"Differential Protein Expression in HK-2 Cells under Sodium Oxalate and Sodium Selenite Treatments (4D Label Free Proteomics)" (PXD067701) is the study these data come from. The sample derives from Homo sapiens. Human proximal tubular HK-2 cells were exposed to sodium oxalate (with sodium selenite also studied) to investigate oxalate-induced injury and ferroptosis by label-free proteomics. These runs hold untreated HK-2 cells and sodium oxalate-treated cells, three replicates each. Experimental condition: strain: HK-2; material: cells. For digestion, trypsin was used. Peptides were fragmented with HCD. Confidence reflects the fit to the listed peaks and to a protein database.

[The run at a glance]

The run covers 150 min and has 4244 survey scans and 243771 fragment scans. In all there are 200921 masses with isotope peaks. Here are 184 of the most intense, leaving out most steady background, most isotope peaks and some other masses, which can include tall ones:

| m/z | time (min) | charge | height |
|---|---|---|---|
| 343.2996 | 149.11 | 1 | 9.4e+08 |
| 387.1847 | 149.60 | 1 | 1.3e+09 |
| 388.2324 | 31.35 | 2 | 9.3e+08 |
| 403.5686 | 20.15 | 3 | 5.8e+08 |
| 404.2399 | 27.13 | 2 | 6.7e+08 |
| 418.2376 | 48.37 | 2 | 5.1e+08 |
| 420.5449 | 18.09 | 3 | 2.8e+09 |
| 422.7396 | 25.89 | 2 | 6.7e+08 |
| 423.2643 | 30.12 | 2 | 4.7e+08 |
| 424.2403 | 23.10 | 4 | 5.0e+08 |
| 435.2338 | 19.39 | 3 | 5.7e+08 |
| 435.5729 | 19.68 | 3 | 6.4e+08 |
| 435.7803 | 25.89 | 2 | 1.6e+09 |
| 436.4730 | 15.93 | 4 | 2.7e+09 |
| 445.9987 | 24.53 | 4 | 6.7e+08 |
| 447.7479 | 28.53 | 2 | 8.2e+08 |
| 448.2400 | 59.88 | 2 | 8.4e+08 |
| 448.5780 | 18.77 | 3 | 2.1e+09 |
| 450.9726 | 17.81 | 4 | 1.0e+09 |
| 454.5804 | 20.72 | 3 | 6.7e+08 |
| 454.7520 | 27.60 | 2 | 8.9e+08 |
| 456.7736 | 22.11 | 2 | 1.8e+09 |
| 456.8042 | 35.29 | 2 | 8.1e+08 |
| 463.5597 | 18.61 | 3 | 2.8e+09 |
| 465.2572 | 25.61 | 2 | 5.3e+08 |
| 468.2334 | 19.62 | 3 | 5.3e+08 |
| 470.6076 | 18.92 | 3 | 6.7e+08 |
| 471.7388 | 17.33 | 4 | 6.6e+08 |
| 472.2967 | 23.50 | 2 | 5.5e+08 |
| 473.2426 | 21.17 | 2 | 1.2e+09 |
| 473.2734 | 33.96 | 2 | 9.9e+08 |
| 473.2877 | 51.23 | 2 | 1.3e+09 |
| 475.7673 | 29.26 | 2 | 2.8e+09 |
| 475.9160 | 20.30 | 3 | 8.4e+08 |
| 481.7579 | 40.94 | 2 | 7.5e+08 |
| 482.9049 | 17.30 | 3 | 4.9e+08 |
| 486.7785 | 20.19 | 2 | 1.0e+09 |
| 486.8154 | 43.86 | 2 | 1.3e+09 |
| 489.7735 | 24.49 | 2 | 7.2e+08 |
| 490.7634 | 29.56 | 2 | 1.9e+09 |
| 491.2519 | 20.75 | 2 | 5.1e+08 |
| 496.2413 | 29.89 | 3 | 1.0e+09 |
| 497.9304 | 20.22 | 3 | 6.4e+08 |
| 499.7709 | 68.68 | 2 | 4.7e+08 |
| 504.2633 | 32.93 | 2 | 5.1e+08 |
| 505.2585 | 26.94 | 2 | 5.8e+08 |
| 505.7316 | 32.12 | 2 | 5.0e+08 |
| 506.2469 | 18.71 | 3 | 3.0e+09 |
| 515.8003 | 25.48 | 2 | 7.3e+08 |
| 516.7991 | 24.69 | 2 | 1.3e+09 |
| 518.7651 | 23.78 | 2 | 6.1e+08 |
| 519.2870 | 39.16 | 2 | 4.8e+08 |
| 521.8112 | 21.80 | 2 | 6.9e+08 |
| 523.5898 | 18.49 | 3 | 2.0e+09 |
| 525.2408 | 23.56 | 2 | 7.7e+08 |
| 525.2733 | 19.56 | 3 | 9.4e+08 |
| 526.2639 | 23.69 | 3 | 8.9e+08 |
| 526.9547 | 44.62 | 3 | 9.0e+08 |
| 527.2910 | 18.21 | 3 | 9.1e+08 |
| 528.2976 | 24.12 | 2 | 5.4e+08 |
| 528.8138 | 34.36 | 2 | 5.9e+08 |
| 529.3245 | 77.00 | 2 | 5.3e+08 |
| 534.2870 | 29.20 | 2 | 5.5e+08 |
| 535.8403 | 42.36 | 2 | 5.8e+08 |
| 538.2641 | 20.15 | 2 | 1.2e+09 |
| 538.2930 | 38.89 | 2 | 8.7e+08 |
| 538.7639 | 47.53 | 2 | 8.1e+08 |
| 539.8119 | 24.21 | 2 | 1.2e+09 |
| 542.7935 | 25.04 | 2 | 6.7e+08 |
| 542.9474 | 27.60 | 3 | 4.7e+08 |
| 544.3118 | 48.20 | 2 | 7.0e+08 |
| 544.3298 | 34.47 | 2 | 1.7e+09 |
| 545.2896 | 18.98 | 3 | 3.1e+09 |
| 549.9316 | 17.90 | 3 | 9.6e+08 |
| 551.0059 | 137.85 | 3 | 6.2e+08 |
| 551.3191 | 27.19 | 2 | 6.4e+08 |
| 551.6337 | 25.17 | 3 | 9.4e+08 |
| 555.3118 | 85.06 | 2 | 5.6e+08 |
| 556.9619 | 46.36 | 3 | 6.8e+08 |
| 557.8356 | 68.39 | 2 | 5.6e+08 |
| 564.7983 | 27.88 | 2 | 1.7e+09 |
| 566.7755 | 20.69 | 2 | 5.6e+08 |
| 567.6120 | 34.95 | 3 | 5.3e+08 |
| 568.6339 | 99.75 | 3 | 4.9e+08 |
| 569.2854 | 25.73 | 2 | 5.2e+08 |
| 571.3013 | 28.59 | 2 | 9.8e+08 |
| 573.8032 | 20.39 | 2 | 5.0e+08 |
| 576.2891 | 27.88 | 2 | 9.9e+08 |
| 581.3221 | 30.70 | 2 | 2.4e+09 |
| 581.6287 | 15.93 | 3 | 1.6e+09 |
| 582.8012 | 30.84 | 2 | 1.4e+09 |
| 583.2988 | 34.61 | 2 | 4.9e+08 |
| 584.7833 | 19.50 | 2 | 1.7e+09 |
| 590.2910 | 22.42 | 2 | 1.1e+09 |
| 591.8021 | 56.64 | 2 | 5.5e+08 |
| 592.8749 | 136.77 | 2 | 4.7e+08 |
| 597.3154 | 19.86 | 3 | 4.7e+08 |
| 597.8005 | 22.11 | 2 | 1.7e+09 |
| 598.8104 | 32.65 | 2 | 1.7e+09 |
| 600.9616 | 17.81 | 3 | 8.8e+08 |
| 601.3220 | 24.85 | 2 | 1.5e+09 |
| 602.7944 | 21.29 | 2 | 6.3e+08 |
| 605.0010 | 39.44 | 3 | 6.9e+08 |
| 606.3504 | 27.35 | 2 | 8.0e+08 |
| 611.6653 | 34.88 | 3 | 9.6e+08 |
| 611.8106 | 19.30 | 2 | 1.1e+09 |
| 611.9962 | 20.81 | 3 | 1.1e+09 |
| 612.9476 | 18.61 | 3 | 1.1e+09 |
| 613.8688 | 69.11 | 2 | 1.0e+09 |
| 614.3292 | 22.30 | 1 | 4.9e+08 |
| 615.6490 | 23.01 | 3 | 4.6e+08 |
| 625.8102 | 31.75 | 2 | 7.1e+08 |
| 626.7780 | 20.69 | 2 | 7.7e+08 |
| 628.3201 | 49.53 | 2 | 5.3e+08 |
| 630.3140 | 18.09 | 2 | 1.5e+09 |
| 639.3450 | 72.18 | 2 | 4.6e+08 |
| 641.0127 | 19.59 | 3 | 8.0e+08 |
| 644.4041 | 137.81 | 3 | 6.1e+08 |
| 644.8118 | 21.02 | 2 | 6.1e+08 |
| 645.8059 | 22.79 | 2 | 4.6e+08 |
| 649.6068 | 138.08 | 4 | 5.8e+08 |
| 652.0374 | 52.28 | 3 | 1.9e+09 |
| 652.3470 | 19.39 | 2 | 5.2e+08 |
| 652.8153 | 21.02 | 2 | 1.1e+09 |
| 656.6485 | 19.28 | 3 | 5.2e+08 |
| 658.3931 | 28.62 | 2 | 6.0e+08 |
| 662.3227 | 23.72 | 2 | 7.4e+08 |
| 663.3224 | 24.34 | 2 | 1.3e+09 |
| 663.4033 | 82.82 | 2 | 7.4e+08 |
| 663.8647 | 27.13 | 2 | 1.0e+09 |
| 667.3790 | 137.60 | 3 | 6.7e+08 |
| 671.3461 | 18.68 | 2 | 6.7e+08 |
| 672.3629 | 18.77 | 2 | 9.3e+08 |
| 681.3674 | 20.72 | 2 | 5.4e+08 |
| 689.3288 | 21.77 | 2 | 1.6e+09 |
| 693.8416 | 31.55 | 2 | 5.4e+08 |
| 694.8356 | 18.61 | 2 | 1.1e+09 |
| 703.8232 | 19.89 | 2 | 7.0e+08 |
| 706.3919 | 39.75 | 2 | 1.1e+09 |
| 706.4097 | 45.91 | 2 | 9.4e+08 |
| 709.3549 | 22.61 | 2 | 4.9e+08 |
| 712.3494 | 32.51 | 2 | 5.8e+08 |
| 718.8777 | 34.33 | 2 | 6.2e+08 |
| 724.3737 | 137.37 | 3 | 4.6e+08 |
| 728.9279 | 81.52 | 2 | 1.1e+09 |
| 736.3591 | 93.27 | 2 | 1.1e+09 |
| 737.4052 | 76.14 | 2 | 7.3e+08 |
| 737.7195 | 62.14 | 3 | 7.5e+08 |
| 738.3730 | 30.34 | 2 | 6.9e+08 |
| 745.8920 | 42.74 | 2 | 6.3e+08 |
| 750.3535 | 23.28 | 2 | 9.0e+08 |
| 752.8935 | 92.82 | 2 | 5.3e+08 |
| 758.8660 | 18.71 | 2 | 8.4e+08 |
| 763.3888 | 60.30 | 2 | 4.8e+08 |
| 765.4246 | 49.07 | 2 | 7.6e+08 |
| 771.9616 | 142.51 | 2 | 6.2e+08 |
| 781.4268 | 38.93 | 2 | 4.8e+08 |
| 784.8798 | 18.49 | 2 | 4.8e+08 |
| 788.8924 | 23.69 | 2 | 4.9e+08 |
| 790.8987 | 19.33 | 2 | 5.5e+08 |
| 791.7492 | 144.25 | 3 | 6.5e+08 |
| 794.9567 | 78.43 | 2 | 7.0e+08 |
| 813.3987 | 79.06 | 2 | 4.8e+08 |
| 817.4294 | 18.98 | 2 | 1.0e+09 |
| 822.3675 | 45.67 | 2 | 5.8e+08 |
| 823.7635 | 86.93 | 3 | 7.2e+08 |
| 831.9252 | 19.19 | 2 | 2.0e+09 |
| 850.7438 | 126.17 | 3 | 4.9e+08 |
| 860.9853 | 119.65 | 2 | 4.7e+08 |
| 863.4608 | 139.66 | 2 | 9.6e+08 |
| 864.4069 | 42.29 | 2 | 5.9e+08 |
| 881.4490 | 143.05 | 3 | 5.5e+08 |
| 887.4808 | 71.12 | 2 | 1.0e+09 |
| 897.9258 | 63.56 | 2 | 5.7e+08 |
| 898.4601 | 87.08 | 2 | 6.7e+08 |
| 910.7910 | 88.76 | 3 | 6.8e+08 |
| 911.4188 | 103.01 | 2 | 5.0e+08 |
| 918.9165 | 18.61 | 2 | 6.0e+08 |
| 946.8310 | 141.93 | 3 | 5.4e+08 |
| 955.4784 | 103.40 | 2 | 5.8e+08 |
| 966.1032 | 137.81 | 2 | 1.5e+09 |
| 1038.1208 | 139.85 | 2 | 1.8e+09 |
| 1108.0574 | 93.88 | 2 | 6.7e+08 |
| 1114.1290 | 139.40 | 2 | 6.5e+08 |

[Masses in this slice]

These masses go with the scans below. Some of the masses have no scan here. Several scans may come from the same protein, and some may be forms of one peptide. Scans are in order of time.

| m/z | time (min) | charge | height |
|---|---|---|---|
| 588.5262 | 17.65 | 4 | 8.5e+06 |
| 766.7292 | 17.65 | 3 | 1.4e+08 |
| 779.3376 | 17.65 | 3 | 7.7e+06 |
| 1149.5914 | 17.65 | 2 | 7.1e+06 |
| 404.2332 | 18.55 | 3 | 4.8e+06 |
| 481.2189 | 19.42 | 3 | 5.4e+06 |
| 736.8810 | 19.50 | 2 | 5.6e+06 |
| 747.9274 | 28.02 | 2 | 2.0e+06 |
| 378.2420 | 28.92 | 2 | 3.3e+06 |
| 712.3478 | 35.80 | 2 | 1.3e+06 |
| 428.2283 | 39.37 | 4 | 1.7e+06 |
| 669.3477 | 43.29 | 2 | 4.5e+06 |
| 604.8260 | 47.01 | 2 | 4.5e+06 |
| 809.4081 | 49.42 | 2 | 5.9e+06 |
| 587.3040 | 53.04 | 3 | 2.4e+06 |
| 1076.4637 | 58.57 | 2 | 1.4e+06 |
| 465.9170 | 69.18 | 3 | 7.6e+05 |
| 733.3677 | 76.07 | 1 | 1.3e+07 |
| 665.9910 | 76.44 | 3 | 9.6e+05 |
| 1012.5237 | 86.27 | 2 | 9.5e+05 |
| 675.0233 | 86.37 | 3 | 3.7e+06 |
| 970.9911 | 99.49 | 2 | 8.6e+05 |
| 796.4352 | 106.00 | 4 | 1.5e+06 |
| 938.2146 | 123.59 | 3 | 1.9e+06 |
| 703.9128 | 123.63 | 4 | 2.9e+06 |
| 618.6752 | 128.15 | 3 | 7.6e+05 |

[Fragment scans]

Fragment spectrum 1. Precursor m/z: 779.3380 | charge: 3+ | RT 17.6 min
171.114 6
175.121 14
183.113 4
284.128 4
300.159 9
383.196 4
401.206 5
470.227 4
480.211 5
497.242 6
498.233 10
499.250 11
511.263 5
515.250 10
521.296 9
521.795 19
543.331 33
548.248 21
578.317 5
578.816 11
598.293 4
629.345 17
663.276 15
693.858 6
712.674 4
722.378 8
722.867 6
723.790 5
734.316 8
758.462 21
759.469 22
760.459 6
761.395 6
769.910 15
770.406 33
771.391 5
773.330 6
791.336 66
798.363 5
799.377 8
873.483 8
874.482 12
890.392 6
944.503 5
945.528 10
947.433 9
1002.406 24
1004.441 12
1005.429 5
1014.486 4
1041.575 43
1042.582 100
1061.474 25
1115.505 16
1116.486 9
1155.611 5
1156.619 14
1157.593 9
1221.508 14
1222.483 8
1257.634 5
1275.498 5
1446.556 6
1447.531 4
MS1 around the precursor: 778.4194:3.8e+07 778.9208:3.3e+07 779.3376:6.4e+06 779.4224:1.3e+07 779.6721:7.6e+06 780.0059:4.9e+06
Best match: GREPASC[+57.0215]EDLC[+57.0215]GGGVGADGGGSDR
P(correct): 0.99
Protein: Myosin light chain kinase, smooth muscle (MYLK, Q15746)
Identified fragments: y9 (791.336), y13 (1061.474), b9 (1002.406), y6 (548.248), b10 (1115.505), y7 (663.276), y14 (1221.508), y1 (175.121), y12 (1004.441), y11 (947.433), y8 (734.316), b15++ (773.330), b14 (1446.556), y10 (890.392), b5 (511.263), b14++ (723.790), b11 (1275.498), b6 (598.293)

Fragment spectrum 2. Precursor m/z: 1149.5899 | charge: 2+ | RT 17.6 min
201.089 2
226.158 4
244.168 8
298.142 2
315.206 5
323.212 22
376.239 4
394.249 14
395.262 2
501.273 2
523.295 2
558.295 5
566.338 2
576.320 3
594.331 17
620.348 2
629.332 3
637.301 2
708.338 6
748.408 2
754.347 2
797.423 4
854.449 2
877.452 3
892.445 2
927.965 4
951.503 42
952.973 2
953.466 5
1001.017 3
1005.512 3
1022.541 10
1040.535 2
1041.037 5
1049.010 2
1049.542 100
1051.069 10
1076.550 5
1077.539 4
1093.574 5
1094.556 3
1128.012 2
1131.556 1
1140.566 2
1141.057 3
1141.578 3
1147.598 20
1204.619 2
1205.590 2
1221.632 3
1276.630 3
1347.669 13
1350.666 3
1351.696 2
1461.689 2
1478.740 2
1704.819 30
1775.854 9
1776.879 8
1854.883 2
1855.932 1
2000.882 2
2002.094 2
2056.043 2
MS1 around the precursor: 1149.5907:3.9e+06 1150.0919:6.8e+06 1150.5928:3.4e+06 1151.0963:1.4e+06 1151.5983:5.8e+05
Best match: AEPPKAPEQEQAAPGPAAGGEAPK
P(correct): 0.99
Protein: Brain acid soluble protein 1 (BASP1, P80723)
Identified fragments: y22++ (1049.542), y11 (951.503), internal-PPK (323.212), b6 (594.331), internal-PPKA (394.249), b13 (1347.669), y12 (1022.541), y2 (244.168), y6 (558.295), y3 (315.206), y22-NH3++ (1041.037), y13-NH3 (1076.550), y13 (1093.574), b10 (1077.539), y2-H2O (226.158), b20++ (927.965), y9 (797.423), b6-H2O (576.320), y21++ (1001.017), y14 (1221.632), b12 (1276.630), y7 (629.332), y15 (1350.666), y12-NH3 (1005.512), y22-H2O++ (1040.535), y10 (854.449), b11 (1205.590), y16 (1478.740), a6 (566.338), internal-PPKAPE (620.348), y5 (501.273), b2 (201.089), b3 (298.142), y14-NH3 (1204.619), b5 (523.295)

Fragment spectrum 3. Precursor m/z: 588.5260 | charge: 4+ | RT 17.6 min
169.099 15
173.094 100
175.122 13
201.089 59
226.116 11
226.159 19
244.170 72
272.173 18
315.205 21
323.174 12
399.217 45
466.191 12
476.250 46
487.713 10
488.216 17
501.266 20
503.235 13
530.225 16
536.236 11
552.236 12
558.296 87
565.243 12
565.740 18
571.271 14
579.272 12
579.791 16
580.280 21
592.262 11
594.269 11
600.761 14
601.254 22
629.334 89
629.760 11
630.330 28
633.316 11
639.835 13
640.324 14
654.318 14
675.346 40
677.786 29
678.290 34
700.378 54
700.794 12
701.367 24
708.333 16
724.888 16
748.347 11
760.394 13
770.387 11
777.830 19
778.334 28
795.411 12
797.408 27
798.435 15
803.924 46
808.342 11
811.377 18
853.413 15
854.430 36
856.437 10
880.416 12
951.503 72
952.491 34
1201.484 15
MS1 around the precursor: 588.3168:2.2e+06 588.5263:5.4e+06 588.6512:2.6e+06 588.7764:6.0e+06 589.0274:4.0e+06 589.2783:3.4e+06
Best match: AEPPKAPEQEQAAPGPAAGGEAPK with an iron(III) ion in place of three protons (+52.911 Da) (unlocalised)
P(correct): 0.40
Protein: Brain acid soluble protein 1 (BASP1, P80723), if the peptide is right
Identified fragments: a2 (173.094), y7 (629.334), y6 (558.296), y11 (951.503), y2 (244.170), b2 (201.089), y8 (700.378), y11++ (476.250), y9++ (399.217), y10 (854.430), b15++ isotope (778.334), y9 (797.408), y3 (315.205), y5 (501.266), y2-H2O (226.159), b15++ (777.830), internal-AP (169.099), internal-APGP (323.174), b13++ (700.794), b11++ (629.760)

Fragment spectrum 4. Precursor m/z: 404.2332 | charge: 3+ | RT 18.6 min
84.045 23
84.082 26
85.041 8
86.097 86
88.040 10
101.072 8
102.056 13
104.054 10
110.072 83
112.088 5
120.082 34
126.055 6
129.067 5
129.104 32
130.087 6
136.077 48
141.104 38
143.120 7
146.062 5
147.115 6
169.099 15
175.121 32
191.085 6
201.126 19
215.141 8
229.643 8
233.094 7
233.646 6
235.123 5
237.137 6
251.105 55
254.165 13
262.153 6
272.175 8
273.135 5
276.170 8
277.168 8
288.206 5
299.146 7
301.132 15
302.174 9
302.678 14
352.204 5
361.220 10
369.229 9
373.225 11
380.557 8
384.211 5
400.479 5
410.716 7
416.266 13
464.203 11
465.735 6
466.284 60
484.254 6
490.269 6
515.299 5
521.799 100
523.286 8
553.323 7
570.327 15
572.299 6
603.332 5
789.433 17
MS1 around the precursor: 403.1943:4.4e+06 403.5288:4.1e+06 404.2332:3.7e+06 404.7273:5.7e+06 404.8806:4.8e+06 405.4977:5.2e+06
Best match: APPRPATFPTR
P(correct): 0.99
Protein: Myosin light chain kinase, smooth muscle (MYLK, Q15746)
Identified fragments: y9++ (521.799), a2 (141.104), imm. F (120.082), y1 (175.121), y7 (789.433), b2 (169.099), y10++ (570.327), y3 (373.225), y5-H2O++ (302.174), y2 (276.170), imm. R-NH3 (112.088), y5-H2O (603.332)

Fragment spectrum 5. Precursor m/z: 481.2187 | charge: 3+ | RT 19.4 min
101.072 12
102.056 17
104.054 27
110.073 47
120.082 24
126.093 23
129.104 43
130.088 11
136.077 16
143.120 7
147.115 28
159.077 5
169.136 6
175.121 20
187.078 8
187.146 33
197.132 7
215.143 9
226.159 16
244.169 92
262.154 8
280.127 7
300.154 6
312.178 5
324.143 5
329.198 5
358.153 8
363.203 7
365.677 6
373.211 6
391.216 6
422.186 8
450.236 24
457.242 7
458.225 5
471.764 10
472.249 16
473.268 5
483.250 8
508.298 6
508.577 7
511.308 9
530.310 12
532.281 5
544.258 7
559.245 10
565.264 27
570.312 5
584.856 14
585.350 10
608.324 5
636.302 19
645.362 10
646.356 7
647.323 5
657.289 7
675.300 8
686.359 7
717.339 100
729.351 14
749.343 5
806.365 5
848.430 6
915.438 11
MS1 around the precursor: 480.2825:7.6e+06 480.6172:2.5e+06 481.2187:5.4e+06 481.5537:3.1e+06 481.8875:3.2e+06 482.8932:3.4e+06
Best match: GYHVSMMADSTSR
P(correct): 0.99
Protein: V-type proton ATPase catalytic subunit A (ATP6V1A, P38606)
Identified fragments: imm. H (110.073), y5 (565.264), imm. M (104.054), y4 (450.236), y1 (175.121), y6 (636.302), imm. Y (136.077), b6 (675.300), y2 (262.154), b3 (358.153), y3 (363.203), b6-H2O (657.289), b5 (544.258)

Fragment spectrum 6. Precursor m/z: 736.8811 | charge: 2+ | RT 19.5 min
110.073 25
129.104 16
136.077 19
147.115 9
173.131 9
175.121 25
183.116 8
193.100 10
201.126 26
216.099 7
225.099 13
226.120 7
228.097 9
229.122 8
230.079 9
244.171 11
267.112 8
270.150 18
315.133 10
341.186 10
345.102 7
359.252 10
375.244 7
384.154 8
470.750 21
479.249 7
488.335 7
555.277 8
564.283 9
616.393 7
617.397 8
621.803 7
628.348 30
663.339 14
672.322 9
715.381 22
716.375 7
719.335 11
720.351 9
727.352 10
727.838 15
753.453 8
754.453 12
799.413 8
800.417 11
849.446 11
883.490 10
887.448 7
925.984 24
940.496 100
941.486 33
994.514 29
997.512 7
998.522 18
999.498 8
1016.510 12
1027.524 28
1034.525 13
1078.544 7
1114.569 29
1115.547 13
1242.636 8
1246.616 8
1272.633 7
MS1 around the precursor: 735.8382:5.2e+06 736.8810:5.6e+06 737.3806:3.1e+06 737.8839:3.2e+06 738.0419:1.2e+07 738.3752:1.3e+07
Best match: ISSASSPQSPGDALR
P(correct): 0.99
Protein: Zinc finger RNA-binding protein (ZFR, Q96KR1)
Identified fragments: y9 (940.496), y6 (628.348), y11 (1114.569), y10 (1027.524), b2 (201.126), y1 (175.121), y7 (715.381), y9++ (470.750), b3-H2O (270.150), b4-H2O (341.186), a2 (173.131), b2-H2O (183.116), y13 (1272.633)

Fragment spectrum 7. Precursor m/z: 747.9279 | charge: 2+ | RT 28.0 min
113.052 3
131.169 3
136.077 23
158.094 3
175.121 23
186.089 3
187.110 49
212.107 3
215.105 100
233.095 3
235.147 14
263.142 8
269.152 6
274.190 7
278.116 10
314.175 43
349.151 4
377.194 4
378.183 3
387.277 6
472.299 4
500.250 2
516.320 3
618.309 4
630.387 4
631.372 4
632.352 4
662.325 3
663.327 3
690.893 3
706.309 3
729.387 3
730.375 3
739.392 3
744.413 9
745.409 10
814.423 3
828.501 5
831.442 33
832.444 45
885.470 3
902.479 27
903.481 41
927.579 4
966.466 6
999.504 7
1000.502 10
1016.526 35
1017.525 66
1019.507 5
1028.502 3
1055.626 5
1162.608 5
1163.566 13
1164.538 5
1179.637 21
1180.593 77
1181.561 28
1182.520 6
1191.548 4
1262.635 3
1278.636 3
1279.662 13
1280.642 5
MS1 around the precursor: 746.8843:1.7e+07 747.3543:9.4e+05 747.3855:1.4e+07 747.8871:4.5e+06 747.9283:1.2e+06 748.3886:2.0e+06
Best match: NPDLQVEVKPSIR
P(correct): 0.50
Runners-up: GMLRFM[+15.9949]VKEIVR (prob. 0.05)
Protein: Zinc finger RNA-binding protein (ZFR, Q96KR1), if the peptide is right
Identified fragments, assuming the first: y1 (175.121), y9 (1055.626), y7 (828.501), y8 (927.579), y4 (472.299), b2 (212.107), prec-NH3++ (739.392), y1-NH3 (158.094), y12++ (690.893)

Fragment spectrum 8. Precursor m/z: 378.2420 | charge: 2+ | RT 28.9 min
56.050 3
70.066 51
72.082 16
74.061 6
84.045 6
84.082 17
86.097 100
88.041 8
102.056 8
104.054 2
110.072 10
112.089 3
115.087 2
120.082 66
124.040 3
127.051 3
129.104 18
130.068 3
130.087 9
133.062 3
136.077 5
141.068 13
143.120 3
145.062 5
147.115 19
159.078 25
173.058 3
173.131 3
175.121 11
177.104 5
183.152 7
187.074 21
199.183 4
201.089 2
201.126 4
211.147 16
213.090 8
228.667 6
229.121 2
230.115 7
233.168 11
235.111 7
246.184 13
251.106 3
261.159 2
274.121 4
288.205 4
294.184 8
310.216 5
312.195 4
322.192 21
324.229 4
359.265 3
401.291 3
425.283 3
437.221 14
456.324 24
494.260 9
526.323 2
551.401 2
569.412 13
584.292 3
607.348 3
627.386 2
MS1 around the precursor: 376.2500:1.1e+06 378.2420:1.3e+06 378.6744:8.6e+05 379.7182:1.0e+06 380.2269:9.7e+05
Best match: GELPLVK
P(correct): 0.98
Protein: Cleavage and polyadenylation specificity factor subunit 1 (CPSF1, Q10570)
Identified fragments: imm. L/I (86.097), imm. P (70.066), a2 (159.078), y4 (456.324), b2 (187.074), y1 (147.115), y1-H2O (129.104), imm. K-NH3 (84.082), imm. V (72.082), internal-LP (211.147), y5 (569.412), y2 (246.184), y1-NH3 (130.087), imm. E (102.056), internal-LP-CO (183.152), imm. E-H2O (84.045), y4++ (228.667), internal-PLV (310.216), y3 (359.265)

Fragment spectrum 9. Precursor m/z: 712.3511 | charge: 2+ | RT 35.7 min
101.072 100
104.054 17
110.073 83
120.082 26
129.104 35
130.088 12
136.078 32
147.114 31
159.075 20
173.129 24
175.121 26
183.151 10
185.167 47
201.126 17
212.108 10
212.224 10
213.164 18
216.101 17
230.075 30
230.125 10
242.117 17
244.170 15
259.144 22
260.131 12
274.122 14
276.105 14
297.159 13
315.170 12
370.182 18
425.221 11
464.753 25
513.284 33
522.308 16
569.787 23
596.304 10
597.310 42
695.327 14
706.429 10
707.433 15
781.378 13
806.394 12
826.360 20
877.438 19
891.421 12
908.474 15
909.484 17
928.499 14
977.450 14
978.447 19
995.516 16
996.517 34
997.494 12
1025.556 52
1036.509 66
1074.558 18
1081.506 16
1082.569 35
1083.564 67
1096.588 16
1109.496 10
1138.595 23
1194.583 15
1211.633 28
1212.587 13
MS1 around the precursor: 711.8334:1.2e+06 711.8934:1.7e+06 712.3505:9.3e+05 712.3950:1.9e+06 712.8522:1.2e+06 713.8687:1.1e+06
Best match: TGTQPITC[+57.0215]TWMK
P(correct): 0.55
Protein: Myosin light chain kinase, smooth muscle (MYLK, Q15746), if the peptide is right
Identified fragments: imm. Q (101.072), y8 (1036.509), y1-H2O (129.104), y1 (147.114), b2 (159.075), y6 (826.360), imm. M (104.054), b3-H2O (242.117), y1-NH3 (130.088)

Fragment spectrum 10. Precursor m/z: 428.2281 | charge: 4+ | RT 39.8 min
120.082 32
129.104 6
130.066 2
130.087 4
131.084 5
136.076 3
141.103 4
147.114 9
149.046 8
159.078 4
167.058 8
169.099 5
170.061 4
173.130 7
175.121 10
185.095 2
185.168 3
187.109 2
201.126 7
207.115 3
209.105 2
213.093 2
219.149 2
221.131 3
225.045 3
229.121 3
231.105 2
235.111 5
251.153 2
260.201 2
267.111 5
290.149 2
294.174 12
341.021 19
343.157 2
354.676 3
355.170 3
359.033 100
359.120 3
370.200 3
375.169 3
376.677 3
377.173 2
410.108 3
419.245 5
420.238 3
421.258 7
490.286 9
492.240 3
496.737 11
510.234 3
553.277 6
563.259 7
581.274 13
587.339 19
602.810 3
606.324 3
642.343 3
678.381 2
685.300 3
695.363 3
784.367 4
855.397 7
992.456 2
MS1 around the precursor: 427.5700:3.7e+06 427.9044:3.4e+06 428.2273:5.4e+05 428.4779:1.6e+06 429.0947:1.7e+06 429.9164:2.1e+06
Best match: GTFSLVIHAVHEEDR
P(correct): 0.99
Protein: Myosin light chain kinase, smooth muscle (MYLK, Q15746)
Identified fragments: imm. F (120.082), y8++ (496.737), y1 (175.121), internal-VIHA (421.258), y7 (855.397), y9++ (553.277), b8-H2O++ (419.245), a2 (131.084), b2 (159.078), y6 (784.367), y5 (685.300), y10++ (602.810), b4-H2O (375.169), y2 (290.149), y8 (992.456), y5++ (343.157)

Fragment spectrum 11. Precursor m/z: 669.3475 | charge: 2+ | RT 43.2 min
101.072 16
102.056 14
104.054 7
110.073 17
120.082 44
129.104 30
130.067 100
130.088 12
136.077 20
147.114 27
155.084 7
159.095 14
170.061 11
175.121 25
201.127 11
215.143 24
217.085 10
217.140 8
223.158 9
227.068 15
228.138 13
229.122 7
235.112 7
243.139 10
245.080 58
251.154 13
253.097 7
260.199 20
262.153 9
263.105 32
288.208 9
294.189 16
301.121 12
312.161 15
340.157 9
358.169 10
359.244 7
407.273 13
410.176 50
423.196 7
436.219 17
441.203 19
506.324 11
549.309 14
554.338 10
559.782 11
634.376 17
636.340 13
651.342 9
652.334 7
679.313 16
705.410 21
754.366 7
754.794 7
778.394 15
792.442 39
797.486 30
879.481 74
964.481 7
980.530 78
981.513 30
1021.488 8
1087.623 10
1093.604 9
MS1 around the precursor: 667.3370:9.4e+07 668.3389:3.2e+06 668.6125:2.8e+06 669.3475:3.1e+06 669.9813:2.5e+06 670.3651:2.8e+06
Best match: EDITSSAQFALR
P(correct): 0.99
Protein: Zinc finger RNA-binding protein (ZFR, Q96KR1)
Identified fragments: y9 (980.530), y8 (879.481), b2 (245.080), imm. F (120.082), y7 (792.442), y1 (175.121), y6 (705.410), b4-H2O (441.203), y5 (634.376), imm. Q (101.072), b2-H2O (227.068), a1 (102.056), y4 (506.324), a2 (217.085), b3 (358.169), y10 (1093.604), y2 (288.208), b3-H2O (340.157), y3 (359.244)

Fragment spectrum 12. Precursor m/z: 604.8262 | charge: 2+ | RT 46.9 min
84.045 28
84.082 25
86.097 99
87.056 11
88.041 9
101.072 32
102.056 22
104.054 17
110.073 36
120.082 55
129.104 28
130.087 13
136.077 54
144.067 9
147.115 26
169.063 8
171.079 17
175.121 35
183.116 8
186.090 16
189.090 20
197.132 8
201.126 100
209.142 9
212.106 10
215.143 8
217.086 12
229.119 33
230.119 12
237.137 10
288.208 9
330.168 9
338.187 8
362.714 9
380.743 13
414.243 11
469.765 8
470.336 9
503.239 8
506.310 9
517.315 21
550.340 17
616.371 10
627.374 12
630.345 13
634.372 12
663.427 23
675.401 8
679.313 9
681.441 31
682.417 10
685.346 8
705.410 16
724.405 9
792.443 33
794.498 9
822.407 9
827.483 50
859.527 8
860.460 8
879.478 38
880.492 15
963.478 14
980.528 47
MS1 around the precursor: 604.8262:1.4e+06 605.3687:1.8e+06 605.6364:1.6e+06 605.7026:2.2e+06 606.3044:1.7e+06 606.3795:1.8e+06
Compared with scan 11, the neutral mass is about 129.04 Da lighter. The peaks in common include scan 11's y1, y2, y5, y6, y7, y8 and y9. Moved by the same mass: that scan's b3 to 229.119 (b2 here).
Best match: DITSSAQFALR
P(correct): 0.99
Protein: Zinc finger RNA-binding protein (ZFR, Q96KR1)
Identified fragments: a2 (201.126), imm. L/I (86.097), imm. F (120.082), y9 (980.528), y8 (879.478), y1 (175.121), b2 (229.119), y7 (792.443), imm. Q (101.072), imm. Q-NH3 (84.045), y6 (705.410), y5 (634.372), b3 (330.168), a1 (88.041), y2 (288.208), y4 (506.310)

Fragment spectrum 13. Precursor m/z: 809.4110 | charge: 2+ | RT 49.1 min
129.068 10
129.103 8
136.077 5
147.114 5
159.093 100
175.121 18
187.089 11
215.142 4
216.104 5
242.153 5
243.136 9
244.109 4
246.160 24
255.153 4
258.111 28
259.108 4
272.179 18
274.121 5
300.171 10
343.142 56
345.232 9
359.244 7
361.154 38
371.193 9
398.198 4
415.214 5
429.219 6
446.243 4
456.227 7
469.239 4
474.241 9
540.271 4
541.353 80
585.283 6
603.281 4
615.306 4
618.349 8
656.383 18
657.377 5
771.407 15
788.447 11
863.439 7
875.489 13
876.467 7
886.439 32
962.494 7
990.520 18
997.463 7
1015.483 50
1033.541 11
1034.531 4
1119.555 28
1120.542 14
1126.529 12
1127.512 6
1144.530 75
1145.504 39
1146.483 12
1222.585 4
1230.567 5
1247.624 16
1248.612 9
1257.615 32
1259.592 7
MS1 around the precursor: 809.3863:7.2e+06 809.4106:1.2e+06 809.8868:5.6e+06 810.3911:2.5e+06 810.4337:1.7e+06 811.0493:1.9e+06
Best match: AGELQEDSGLC[+57.0215]VLAR
P(correct): 0.99
Protein: EF-hand domain-containing protein D2 (EFHD2, Q96C19)
Identified fragments: b3 (258.111), y10 (1119.555), y2 (246.160), y1 (175.121), y9 (990.520), y11 (1247.624), y8 (875.489), y7 (788.447), b2 (129.068), b4 (371.193), y5 (618.349), y3 (359.244), b12 (1259.592), y11-NH3 (1230.567), y11-H2O++ (615.306)

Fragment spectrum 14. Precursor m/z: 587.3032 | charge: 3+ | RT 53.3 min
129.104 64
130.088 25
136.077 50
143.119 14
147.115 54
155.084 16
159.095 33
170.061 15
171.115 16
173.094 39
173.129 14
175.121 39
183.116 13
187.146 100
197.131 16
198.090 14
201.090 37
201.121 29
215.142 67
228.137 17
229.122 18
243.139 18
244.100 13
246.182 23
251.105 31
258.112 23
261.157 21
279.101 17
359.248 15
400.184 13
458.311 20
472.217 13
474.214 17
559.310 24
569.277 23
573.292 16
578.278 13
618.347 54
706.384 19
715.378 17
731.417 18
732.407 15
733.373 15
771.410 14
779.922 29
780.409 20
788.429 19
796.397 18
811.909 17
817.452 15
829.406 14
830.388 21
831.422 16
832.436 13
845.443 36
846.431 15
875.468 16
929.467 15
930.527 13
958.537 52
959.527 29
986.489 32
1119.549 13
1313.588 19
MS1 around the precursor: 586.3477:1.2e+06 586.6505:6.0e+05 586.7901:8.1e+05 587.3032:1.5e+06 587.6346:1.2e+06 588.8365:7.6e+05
Against scan 13, this peptide measures about 142.08 Da heavier. Shared peaks include scan 13's y1, y5, y7, y8 and y10. Moved by the same mass: scan 13's b3 to 400.184 (b5 here).
Best match: AAAGELQEDSGLC[+57.0215]VLAR
P(correct): 0.90
Protein: EF-hand domain-containing protein D2 (EFHD2, Q96C19)
Identified fragments: y5 (618.347), y1 (175.121), y4 (458.311), y7 (788.429), y6 (731.417), y8 (875.468), y7-NH3 (771.410), b5 (400.184), y10 (1119.549)

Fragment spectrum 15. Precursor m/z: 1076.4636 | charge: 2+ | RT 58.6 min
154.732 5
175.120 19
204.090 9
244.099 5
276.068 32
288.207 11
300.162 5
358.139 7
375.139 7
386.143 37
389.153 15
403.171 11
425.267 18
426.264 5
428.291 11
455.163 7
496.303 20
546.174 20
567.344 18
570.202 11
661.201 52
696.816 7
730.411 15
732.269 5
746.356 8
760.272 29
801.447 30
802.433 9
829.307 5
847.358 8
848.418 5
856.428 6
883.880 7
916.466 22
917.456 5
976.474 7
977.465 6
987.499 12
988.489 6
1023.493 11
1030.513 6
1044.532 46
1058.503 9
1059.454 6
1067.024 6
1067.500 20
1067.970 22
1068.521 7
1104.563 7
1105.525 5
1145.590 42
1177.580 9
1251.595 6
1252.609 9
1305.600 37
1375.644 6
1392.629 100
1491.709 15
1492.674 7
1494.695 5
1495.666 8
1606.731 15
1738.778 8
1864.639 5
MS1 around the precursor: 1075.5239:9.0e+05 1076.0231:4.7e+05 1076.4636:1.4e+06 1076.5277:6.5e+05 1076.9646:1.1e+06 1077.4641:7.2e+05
Best match: C[+39.9949]ELC[+57.0215]DVSC[+57.0215]TGADAYAAHIR
P(correct): 0.70
Protein: Zinc finger RNA-binding protein (ZFR, Q96KR1), if the peptide is right
Identified fragments: y13 (1392.629), b5 (661.201), y10 (1044.532), y11 (1145.590), b3 (386.143), y12 (1305.600), internal-C[+57.0215]D (276.068), y7 (801.447), b6 (760.272), y8 (916.466), b4 (546.174), y4 (496.303), y1 (175.120), y5 (567.344), y3 (425.267), internal-LC[+57.0215]D (389.153), y14 (1491.709), y15 (1606.731), y6 (730.411), y9 (987.499), y2 (288.207), internal-ELC[+57.0215] (403.171), y14++ (746.356), y16++ (883.880), internal-C[+57.0215]DV (375.139), a3 (358.139), y13++ (696.816), y13-NH3 (1375.644), b7-H2O (829.307)

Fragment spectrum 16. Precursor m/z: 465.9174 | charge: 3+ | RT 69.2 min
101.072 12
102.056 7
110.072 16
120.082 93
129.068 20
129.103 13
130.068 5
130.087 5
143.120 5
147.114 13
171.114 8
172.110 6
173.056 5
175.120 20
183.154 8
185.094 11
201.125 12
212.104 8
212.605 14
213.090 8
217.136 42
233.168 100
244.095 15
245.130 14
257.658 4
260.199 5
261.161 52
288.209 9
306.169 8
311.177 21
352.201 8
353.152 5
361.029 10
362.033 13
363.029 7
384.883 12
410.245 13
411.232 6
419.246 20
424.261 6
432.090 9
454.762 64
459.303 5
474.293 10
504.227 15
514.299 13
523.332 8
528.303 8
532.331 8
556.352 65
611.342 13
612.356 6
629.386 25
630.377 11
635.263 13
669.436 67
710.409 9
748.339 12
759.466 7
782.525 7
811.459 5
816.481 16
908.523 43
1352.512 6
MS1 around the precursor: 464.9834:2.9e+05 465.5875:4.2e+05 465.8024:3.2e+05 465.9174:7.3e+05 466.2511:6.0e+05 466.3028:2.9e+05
Best match: AGDPFPTVHWLR
P(correct): 0.99
Protein: Myosin light chain kinase, smooth muscle (MYLK, Q15746)
Identified fragments: imm. F (120.082), y7++ (454.762), y7 (908.523), b2 (129.068), y1 (175.120), imm. H (110.072), b3 (244.095), y4 (611.342), y9+++ (384.883), a2 (101.072), y3 (474.293), y5 (710.409), y2 (288.209), y4++ (306.169), y8++ (528.303), y6 (811.459)

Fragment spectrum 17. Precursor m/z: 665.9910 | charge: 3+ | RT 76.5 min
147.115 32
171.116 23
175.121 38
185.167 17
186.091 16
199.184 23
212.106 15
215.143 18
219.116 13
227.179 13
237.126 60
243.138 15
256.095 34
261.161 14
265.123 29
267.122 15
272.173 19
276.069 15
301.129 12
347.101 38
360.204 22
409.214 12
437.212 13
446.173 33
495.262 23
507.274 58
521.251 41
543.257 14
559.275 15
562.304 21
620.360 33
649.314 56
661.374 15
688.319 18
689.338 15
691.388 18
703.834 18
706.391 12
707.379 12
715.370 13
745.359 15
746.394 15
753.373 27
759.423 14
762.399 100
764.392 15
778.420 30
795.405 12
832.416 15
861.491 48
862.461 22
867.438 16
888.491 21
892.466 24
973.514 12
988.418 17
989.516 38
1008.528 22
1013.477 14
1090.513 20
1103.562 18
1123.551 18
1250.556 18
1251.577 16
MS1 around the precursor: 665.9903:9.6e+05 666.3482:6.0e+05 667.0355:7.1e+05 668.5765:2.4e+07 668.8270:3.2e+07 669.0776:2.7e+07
Best match: DC[+57.0215]AVIEGQDFVLQC[+57.0215]SVR
P(correct): 0.99
Protein: Myosin light chain kinase, smooth muscle (MYLK, Q15746)
Identified fragments: y6 (762.399), y5 (649.314), y4 (521.251), b3 (347.101), y1 (175.121), b4 (446.173), y8 (1008.528), y9 (1123.551), b9 (988.418), b2 (276.069), y6-NH3 (745.359)

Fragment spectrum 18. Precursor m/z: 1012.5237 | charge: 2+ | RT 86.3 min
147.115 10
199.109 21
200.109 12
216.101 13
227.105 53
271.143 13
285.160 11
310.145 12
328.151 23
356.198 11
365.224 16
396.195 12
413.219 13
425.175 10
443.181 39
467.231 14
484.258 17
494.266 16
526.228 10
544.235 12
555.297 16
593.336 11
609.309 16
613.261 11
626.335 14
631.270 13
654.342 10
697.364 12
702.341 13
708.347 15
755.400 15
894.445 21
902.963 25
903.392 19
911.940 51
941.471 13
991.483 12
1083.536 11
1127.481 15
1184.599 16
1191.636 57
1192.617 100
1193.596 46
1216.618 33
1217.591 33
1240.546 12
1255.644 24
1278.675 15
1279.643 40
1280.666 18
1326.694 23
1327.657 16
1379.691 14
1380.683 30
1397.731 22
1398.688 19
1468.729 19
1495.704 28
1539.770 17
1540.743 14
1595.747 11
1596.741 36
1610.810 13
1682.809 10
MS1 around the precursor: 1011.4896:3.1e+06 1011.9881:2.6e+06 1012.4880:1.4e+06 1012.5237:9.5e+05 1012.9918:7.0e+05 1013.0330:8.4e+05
Best match: QAAAAAAAAAATAAWTGTTFTK isolated at M+1
P(correct): 0.90
Protein: Zinc finger RNA-binding protein (ZFR, Q96KR1)
Identified fragments: y14-NH3 (1380.683), y12 (1255.644), y13 (1326.694), y14 (1397.731), y15 (1468.729), y16 (1539.770), b6 (484.258), b8-NH3 (609.309), y11 (1184.599), b7 (555.297), y7 (755.400), b6-NH3 (467.231), b8 (626.335), y14-H2O (1379.691), y17 (1610.810), y8 (941.471), b3 (271.143), b5 (413.219), b5-NH3 (396.195), b9 (697.364), b2 (200.109), internal-AAAA (285.160), y10 (1083.536), y6 (654.342), y1 (147.115)

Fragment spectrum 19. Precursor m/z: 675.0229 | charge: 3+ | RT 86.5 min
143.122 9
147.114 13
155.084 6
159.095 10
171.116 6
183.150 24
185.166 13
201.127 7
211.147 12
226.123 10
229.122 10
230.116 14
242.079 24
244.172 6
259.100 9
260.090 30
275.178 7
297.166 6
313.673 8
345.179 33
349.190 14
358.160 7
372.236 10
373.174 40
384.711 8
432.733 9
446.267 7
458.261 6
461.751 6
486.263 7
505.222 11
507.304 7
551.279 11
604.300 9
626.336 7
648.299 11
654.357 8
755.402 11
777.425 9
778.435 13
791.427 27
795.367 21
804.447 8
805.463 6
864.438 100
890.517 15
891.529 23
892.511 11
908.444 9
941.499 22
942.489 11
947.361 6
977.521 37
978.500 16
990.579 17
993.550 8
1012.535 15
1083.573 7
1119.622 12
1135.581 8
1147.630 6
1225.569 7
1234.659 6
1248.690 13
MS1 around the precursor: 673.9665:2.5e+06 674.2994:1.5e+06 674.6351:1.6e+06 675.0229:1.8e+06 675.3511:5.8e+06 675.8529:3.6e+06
Best match: QAAAAAAAAAATAAWTGTTFTK
P(correct): 0.60
Protein: Zinc finger RNA-binding protein (ZFR, Q96KR1), if the peptide is right
Identified fragments: y1 (147.114), y7 (755.402), y6 (654.357), b8 (626.336)

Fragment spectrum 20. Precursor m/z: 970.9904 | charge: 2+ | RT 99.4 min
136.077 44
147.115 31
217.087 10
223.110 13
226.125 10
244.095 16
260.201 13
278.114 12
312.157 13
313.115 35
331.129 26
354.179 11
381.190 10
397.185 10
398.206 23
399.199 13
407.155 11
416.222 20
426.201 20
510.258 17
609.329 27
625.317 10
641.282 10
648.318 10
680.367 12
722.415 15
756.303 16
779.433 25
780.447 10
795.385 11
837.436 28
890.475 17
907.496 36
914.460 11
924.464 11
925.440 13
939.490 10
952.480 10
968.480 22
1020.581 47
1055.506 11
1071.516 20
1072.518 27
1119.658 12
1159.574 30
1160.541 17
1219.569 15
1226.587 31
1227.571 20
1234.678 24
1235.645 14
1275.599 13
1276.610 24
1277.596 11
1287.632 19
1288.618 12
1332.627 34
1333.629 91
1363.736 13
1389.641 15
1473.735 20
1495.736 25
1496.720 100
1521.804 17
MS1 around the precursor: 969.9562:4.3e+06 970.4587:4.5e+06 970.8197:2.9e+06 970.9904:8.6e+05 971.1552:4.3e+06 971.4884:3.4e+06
Best match: no reliable match

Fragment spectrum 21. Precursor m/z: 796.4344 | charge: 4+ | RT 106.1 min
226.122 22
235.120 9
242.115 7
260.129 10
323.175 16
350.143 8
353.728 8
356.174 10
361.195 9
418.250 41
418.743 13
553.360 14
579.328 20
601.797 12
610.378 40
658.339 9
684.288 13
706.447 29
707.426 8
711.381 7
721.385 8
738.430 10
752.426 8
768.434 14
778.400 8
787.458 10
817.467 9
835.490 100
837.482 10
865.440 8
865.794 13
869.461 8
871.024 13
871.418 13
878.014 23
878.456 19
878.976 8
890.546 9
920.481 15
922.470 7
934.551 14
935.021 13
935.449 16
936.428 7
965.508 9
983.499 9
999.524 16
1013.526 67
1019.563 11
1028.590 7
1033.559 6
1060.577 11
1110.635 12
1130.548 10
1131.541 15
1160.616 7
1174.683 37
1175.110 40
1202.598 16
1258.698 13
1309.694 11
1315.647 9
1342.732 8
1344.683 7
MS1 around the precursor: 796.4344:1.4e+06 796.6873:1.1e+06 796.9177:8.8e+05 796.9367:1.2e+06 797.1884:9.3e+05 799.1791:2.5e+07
Best match: DGGYPHGPPGPLGLLGVRPGMPPQPQGPAPLR
P(correct): 0.60
Protein: Zinc finger RNA-binding protein (ZFR, Q96KR1), if the peptide is right
Identified fragments: y8 (835.490), b21++ (1013.526), y8++ (418.250), y6 (610.378), internal-GPA (226.122), y11++ (579.328), internal-PPQ (323.175), y5 (553.360), b7 (684.288), b13++ (601.797), y20++ (1019.563), y10 (1060.577), y7 (738.430), b14 (1315.647), b14++ (658.339), y17-NH3++ (869.461)

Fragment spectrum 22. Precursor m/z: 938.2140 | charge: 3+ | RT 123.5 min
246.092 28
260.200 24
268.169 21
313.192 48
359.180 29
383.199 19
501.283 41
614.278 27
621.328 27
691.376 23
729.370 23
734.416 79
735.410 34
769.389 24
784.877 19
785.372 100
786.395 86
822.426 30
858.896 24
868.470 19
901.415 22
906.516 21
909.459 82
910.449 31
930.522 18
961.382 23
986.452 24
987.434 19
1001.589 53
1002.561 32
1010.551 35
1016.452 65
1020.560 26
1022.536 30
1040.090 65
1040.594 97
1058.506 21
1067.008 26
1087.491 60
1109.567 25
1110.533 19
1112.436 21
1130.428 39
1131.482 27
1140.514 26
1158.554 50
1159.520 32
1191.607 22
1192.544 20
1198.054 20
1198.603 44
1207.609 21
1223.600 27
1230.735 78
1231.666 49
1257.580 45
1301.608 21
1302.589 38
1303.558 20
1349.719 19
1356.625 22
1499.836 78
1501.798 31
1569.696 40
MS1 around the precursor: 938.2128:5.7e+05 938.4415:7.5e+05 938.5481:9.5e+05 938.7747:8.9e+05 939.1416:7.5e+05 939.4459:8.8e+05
Best match: KSEYLLPVAPSKPTAPIFLQGLSDLK
P(correct): 0.90
Protein: Myosin light chain kinase, smooth muscle (MYLK, Q15746)
Identified fragments: y20++ isotope (1040.594), b6 (734.416), y14 (1499.836), y20++ (1040.090), b9++ (501.283), y9-H2O (1002.561), b5 (621.328), y9 (1020.560), y2 (260.200), y17++ (906.516), b8 (930.522)

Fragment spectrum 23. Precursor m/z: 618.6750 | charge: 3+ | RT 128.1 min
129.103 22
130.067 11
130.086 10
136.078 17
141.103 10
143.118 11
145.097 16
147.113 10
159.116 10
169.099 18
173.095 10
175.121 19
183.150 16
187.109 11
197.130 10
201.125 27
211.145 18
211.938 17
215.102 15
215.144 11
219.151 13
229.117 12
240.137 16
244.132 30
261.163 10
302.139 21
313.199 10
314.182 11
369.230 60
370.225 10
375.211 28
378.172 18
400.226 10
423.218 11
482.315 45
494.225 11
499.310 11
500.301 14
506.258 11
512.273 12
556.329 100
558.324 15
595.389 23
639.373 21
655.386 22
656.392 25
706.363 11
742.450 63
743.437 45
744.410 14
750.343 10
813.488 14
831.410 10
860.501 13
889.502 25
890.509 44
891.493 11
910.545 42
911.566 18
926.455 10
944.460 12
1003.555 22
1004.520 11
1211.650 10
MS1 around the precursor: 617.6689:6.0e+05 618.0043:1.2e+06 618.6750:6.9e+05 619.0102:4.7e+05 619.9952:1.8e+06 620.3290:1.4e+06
Best match: VDSMPLTEAPAFILPPR
P(correct): 0.99
Protein: Myosin light chain kinase, smooth muscle (MYLK, Q15746)
Identified fragments: y6 (742.450), y3 (369.230), y4 (482.315), y8 (910.545), y5 (595.389), b3 (302.139), y1 (175.121), b2 (215.102), y7 (813.488), internal-PLTEA (512.273), a2 (187.109)

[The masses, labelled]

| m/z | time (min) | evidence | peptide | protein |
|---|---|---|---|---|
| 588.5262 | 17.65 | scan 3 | AEPPKAPEQEQAAPGPAAGGEAPK, carrying an iron(III) ion in place of three protons (+52.911 Da) at an undetermined site (only a guess) | BASP1, if the peptide is right |
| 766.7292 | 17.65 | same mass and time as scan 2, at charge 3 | AEPPKAPEQEQAAPGPAAGGEAPK | BASP1 |
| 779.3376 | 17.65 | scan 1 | GREPASC[+57.0215]EDLC[+57.0215]GGGVGADGGGSDR | MYLK |
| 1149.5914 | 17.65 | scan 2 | AEPPKAPEQEQAAPGPAAGGEAPK | BASP1 |
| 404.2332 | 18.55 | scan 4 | APPRPATFPTR | MYLK |
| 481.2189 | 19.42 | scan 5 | GYHVSMMADSTSR | ATP6V1A |
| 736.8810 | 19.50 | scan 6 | ISSASSPQSPGDALR | ZFR |
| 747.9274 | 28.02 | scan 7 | NPDLQVEVKPSIR (only a guess) | ZFR, if the peptide is right |
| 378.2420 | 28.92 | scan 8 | GELPLVK | CPSF1 |
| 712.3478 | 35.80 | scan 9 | TGTQPITC[+57.0215]TWMK (uncertain) | MYLK, if the peptide is right |
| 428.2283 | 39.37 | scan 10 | GTFSLVIHAVHEEDR | MYLK |
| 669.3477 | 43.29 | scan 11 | EDITSSAQFALR | ZFR |
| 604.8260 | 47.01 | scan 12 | DITSSAQFALR | ZFR |
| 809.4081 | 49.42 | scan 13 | AGELQEDSGLC[+57.0215]VLAR | EFHD2 |
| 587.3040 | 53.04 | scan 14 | AAAGELQEDSGLC[+57.0215]VLAR | EFHD2 |
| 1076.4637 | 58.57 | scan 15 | C[+39.9949]ELC[+57.0215]DVSC[+57.0215]TGADAYAAHIR (uncertain) | ZFR, if the peptide is right |
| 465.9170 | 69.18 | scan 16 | AGDPFPTVHWLR | MYLK |
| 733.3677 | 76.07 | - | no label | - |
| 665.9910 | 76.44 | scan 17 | DC[+57.0215]AVIEGQDFVLQC[+57.0215]SVR | MYLK |
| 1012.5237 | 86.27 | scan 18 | QAAAAAAAAAATAAWTGTTFTK isolated at M+1 | ZFR |
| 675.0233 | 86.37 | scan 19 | QAAAAAAAAAATAAWTGTTFTK (uncertain) | ZFR, if the peptide is right |
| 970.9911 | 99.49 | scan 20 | no label | - |
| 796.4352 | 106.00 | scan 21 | DGGYPHGPPGPLGLLGVRPGMPPQPQGPAPLR (uncertain) | ZFR, if the peptide is right |
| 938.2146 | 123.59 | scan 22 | KSEYLLPVAPSKPTAPIFLQGLSDLK | MYLK |
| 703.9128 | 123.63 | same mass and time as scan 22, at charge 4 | KSEYLLPVAPSKPTAPIFLQGLSDLK | MYLK |
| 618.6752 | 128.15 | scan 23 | VDSMPLTEAPAFILPPR | MYLK |

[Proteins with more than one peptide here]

- Scans 1, 4, 10, 16, 17, 22 and 23: 7 peptides of Myosin light chain kinase, smooth muscle (MYLK, Q15746). These scans cover residues 24-40, 87-101, 375-385, 522-538, 608-633, 745-756 and 822-845 of its 1914 residues. Scan 9 may belong here too.
- Scans 6, 11, 12 and 18: 4 peptides of Zinc finger RNA-binding protein (ZFR, Q96KR1). These scans cover residues 289-310, 955-969 and 1008-1019 of its 1074 residues. Scans 7, 15, 19 and 21 may belong here too.
- Scans 13 and 14: 2 peptides of EF-hand domain-containing protein D2 (EFHD2, Q96C19). These scans cover residues 160-176 of its 240 residues.